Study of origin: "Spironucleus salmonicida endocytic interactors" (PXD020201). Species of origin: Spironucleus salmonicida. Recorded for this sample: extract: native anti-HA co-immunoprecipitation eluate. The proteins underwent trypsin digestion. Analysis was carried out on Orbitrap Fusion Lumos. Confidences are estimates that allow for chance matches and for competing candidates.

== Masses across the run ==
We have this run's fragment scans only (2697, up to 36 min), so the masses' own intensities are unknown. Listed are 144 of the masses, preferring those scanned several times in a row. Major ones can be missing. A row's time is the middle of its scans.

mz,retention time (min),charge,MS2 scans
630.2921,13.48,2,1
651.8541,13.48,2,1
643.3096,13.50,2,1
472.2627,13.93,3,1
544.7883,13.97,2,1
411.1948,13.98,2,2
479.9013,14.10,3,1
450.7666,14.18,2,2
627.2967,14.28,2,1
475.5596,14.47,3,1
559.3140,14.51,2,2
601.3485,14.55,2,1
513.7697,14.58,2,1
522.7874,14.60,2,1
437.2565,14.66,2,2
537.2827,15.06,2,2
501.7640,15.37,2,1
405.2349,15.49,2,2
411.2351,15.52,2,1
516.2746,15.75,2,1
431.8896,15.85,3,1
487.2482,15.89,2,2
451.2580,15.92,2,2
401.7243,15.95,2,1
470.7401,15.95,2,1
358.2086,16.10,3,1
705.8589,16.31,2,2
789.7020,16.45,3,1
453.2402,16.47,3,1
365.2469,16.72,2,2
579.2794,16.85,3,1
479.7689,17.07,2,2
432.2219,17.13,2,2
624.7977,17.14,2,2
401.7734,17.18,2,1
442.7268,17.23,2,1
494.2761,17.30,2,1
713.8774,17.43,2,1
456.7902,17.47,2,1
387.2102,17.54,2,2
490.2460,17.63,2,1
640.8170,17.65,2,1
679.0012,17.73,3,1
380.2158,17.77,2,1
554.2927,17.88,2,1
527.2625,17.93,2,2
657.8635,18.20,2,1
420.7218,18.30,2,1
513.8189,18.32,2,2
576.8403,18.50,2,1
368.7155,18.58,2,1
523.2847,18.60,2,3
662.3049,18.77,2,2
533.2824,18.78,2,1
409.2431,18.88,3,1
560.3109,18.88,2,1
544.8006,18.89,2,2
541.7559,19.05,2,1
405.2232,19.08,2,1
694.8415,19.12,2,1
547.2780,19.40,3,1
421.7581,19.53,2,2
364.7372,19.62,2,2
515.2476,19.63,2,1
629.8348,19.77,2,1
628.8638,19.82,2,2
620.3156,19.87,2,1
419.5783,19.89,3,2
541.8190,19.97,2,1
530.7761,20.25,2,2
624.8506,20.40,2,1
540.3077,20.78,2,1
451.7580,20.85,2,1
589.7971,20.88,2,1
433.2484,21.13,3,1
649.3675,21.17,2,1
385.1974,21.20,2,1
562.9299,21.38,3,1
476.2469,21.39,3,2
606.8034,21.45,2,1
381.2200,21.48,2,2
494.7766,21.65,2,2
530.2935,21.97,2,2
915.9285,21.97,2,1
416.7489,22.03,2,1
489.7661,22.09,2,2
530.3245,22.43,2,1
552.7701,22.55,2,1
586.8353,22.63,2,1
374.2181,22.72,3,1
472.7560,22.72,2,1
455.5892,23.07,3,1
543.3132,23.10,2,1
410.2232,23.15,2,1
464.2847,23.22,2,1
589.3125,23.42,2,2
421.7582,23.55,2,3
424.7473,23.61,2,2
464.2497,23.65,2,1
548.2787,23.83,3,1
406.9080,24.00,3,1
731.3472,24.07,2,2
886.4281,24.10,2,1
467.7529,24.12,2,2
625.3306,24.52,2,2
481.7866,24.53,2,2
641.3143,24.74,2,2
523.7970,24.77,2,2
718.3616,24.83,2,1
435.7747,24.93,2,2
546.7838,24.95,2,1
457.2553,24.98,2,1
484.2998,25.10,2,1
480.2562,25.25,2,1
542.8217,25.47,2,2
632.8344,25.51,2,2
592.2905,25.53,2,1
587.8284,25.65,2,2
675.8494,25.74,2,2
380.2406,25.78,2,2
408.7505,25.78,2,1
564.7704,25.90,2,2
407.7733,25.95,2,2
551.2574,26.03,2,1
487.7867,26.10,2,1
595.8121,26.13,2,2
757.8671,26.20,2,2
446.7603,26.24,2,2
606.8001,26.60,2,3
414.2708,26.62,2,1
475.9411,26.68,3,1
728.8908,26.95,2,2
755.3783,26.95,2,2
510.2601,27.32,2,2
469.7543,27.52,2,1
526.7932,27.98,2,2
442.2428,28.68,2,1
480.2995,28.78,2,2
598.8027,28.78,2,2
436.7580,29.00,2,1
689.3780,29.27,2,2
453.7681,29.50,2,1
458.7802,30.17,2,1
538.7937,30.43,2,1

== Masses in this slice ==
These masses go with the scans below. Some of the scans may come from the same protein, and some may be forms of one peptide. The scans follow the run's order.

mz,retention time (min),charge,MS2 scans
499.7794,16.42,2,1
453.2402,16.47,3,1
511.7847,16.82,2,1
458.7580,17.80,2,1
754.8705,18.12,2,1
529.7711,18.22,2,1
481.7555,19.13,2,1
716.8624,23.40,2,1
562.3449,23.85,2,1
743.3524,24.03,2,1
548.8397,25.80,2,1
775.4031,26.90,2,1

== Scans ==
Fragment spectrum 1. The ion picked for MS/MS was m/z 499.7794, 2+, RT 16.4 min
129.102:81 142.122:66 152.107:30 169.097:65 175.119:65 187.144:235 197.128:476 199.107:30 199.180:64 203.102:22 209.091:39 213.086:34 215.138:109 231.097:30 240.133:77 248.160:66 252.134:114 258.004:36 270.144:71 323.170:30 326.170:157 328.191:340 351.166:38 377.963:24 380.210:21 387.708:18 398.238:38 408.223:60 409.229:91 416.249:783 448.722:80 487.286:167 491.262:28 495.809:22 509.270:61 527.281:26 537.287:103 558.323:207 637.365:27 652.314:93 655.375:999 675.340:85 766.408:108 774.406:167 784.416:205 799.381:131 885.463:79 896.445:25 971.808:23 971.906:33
Proposed sequence: LTEPAAPATK (confidence 99%)
From: Uncharacterized protein (SS50377_18839, V6LB86)
Ion assignments: 655.38 y7; 416.25 y4; 197.13 b2-H2O; 328.19 y7^2; 187.14 a2; 558.32 y6; 784.42 y8; 487.29 y5; 326.17 b3-H2O; 252.13 internal-PAT-H2O; 215.14 b2; 766.41 y8-H2O; 129.10 y1-H2O; 885.46 y9; 240.13 internal-PAA; 270.14 internal-PAT; 248.16 y2; 169.10 internal-PA; 509.27 internal-PAAPAT; 408.22 internal-PAAPA; 398.24 y4-H2O; 213.09 internal-TE-H2O; 231.10 internal-TE; 491.26 precursor-NH3^2; 637.37 y7-H2O; 203.10 internal-TE-CO
Probable second peptide in the scan: TPFDGAPHR (2+), giving 175.12 y1; 199.11 b2; 409.23 y3; 537.29 y5; 652.31 y6; 799.38 y7

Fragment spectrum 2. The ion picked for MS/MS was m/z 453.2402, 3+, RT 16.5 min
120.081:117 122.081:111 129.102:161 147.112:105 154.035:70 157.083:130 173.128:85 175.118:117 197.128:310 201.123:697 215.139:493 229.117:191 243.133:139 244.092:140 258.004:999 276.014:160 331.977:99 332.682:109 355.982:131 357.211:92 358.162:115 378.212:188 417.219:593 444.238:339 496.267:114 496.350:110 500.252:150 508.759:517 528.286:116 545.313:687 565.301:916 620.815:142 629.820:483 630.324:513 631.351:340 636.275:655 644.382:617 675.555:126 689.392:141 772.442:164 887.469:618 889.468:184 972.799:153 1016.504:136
Proposed sequence: VELEDQVKNQR (confidence 99%)
From: Uncharacterized protein (SS50377_18839, V6LB86)
Ion assignments: 565.30 y9^2; 201.12 a2; 545.31 y4; 887.47 y7; 644.38 y5; 417.22 y3; 508.76 y8^2; 630.32 y10^2+i; 215.14 internal-EL-CO; 629.82 y10^2; 444.24 y7^2; 229.12 b2; 378.21 y6-NH3^2; 772.44 y6; 620.82 y10-H2O^2; 244.09 internal-DQ; 243.13 internal-EL; 1016.50 y8; 175.12 y1; 528.29 y4-NH3; 358.16 internal-LED

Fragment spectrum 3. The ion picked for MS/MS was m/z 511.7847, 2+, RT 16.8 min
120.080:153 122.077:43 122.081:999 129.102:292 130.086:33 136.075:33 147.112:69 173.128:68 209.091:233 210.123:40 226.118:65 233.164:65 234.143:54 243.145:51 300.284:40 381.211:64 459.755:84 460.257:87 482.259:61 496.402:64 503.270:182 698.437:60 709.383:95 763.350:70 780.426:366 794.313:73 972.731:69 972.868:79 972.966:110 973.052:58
Proposed sequence: NKANLTFSK (confidence 99%)
From: Uncharacterized protein (SS50377_18839, V6LB86)
Ion assignments: 780.43 y7; 129.10 y1-H2O; 503.27 precursor-NH3^2; 120.08 imm. F; 709.38 y6; 147.11 y1; 226.12 b2-NH3; 381.21 y3; 482.26 y4; 234.14 y2; 243.15 b2; 130.09 y1-NH3

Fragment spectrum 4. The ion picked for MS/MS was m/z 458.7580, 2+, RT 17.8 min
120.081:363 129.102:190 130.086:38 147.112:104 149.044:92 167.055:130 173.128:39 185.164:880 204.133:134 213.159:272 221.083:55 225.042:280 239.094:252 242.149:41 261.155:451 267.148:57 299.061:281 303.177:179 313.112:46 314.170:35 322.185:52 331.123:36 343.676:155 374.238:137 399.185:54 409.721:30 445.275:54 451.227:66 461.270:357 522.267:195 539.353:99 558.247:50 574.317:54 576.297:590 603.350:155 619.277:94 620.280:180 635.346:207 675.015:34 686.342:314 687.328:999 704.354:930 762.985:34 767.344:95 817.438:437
Proposed sequence: VLQDSLGGK (confidence 99%)
From: Kinesin-like protein (SS50377_15145, V6LWD6)
Ion assignments: 687.33 y7-NH3; 704.35 y7; 185.16 a2; 576.30 y6; 261.16 y3; 817.44 y8; 461.27 y5; 686.34 y7-H2O; 213.16 b2; 129.10 y1-H2O; 343.68 y7-H2O^2; 374.24 y4; 204.13 y2; 147.11 y1; 313.11 internal-QDS-H2O; 242.15 internal-LQ; 130.09 y1-NH3; 331.12 internal-QDS

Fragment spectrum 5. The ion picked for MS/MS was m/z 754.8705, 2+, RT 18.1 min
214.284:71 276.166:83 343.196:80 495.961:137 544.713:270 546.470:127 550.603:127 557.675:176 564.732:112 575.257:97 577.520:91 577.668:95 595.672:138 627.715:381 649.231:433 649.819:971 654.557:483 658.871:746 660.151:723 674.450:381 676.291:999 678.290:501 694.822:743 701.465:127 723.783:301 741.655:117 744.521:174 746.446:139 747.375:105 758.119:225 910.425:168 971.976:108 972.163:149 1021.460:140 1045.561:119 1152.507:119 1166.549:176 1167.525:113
Proposed sequence: ATGIQQFDDKETR (confidence 90%)
From: Kinesin-like protein (SS50377_15145, V6LWD6)
Ion assignments: 1166.55 y9; 910.43 y7; 1021.46 y8-NH3; 575.26 y9-NH3^2; 276.17 y2; 343.20 b4

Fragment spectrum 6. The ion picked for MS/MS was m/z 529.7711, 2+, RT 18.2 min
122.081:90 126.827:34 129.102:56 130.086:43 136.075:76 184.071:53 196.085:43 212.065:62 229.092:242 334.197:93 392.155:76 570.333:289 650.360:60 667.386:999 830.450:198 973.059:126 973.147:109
Proposed sequence: NNYPPNIAR (confidence 90%)
From: Uncharacterized protein (SS50377_18839, V6LB86)
Ion assignments: 667.39 y6; 570.33 y5; 229.09 b2; 830.45 y7; 334.20 y6^2; 392.16 b3; 136.08 imm. Y; 212.07 b2-NH3; 650.36 y6-NH3

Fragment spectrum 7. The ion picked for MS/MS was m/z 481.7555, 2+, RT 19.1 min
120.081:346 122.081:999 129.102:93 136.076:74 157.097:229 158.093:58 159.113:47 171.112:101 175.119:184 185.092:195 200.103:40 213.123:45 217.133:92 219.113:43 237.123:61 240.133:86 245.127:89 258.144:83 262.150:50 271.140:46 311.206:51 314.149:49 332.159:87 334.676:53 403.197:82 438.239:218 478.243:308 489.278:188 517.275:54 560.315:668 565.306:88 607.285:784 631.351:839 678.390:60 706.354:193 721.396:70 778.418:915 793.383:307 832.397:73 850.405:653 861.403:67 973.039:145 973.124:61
Proposed sequence: SPFAAQVSR (confidence 99%)
From: Uncharacterized protein (SS50377_18839, V6LB86)
Ion assignments: 778.42 y7; 631.35 y6; 560.32 y5; 120.08 imm. F; 157.10 a2; 438.24 y8^2; 185.09 b2; 489.28 y4; 175.12 y1; 245.13 y2-NH3; 332.16 b3; 403.20 b4; 158.09 y1-NH3; 262.15 y2; 314.15 b3-H2O; 271.14 internal-AAQ; 219.11 internal-FA; 200.10 internal-AQ

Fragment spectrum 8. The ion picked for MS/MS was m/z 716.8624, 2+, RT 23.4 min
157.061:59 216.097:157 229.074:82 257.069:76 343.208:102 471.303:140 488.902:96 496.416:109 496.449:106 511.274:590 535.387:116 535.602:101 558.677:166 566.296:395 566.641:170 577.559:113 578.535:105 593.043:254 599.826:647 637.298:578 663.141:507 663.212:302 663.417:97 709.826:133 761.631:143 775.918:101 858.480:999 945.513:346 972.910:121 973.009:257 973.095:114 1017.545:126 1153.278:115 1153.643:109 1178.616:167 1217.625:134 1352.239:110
Proposed sequence: TNSNASPAFLSPAR (confidence 90%)
From: Uncharacterized protein (SS50377_18839, V6LB86)
Ion assignments: 858.48 y8; 945.51 y9; 216.10 b2; 1217.63 y12; 343.21 y3

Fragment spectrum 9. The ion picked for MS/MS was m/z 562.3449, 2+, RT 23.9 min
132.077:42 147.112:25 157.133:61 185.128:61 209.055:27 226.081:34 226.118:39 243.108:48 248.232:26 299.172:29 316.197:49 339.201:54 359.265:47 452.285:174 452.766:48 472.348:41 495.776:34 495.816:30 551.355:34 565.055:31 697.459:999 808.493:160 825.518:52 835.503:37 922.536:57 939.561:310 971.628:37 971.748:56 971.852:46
Proposed sequence: ALNQPQILVK (confidence 99%)
From: Uncharacterized protein (SS50377_12940, V6LRU9)
Ion assignments: 697.46 y6; 939.56 y8; 452.29 internal-PQIL; 808.49 y7-NH3; 185.13 b2; 157.13 a2; 922.54 y8-NH3; 339.20 internal-PQI; 825.52 y7; 243.11 internal-NQ; 359.27 y3; 472.35 y4; 226.12 internal-QP; 551.36 internal-PQILV; 299.17 b3; 147.11 y1

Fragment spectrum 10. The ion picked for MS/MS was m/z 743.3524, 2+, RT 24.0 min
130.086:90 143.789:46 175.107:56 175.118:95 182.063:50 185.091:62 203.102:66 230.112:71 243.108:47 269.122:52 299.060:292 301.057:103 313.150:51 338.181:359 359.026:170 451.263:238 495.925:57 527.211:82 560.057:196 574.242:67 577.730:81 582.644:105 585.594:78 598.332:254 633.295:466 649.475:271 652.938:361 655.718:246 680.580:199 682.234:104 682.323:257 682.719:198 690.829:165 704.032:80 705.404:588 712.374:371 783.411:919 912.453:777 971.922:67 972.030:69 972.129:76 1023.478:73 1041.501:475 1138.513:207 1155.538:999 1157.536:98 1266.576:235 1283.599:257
Proposed sequence: TTQNEEANFLYR (confidence 99%)
From: Uncharacterized protein (SS50377_18839, V6LB86)
Ion assignments: 1155.54 y9; 783.41 y6; 912.45 y7; 1041.50 y8; 633.30 y10-H2O^2; 712.37 y5; 338.18 y2; 1283.60 y10; 598.33 y4; 451.26 y3; 1266.58 y10-NH3; 1138.51 y9-NH3; 175.12 y1; 1023.48 y8-H2O; 230.11 internal-TQ; 574.24 b5; 203.10 b2; 185.09 b2-H2O; 175.11 a2; 313.15 b3-H2O; 243.11 internal-QN

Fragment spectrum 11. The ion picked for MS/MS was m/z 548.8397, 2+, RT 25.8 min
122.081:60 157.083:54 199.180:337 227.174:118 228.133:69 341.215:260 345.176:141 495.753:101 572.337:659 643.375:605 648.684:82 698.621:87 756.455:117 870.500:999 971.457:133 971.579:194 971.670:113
Proposed sequence: IINLAPIQSK (confidence 90%)
From: Uncharacterized protein (SS50377_18679, V6LBK3)
Ion assignments: 870.50 y8; 572.34 y5; 643.38 y6; 199.18 a2; 341.22 b3; 345.18 y3-NH3; 227.17 b2; 756.46 y7; 228.13 internal-IN

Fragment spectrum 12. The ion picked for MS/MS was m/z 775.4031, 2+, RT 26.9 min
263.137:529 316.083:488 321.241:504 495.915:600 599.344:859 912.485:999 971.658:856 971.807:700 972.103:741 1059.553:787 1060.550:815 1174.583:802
Proposed sequence: YVLDFGQQPVGQAK (confidence 90%)
From: Uncharacterized protein (SS50377_11287, V6M5R3)
Ion assignments: 912.49 y9; 599.34 y6; 1060.55 y10+i; 1174.58 y11; 1059.55 y10; 263.14 b2

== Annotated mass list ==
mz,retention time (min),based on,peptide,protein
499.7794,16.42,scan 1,LTEPAAPATK,Uncharacterized protein (V6LB86)
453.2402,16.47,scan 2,VELEDQVKNQR,Uncharacterized protein (V6LB86)
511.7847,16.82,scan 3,NKANLTFSK,Uncharacterized protein (V6LB86)
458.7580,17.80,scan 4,VLQDSLGGK,Kinesin-like protein (V6LWD6)
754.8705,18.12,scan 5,ATGIQQFDDKETR,Kinesin-like protein (V6LWD6)
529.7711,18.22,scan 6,NNYPPNIAR,Uncharacterized protein (V6LB86)
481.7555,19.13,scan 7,SPFAAQVSR,Uncharacterized protein (V6LB86)
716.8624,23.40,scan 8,TNSNASPAFLSPAR,Uncharacterized protein (V6LB86)
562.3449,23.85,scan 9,ALNQPQILVK,Uncharacterized protein (V6LRU9)
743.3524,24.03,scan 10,TTQNEEANFLYR,Uncharacterized protein (V6LB86)
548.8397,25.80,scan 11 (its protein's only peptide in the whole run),IINLAPIQSK,Uncharacterized protein (V6LBK3) (rests on one peptide)
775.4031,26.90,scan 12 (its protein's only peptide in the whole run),YVLDFGQQPVGQAK,Uncharacterized protein (V6M5R3) (rests on one peptide)

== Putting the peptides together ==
- Scans 1, 2, 3, 6, 7, 8 and 10: 7 peptides of Uncharacterized protein (SS50377_18839, V6LB86). These scans cover residues 136-145, 190-224, 517-525, 619-627 and 673-683 of its 839 residues.
- Scans 4 and 5: 2 peptides of Kinesin-like protein (SS50377_15145, V6LWD6). These scans cover residues 271-279 and 799-811 of its 828 residues.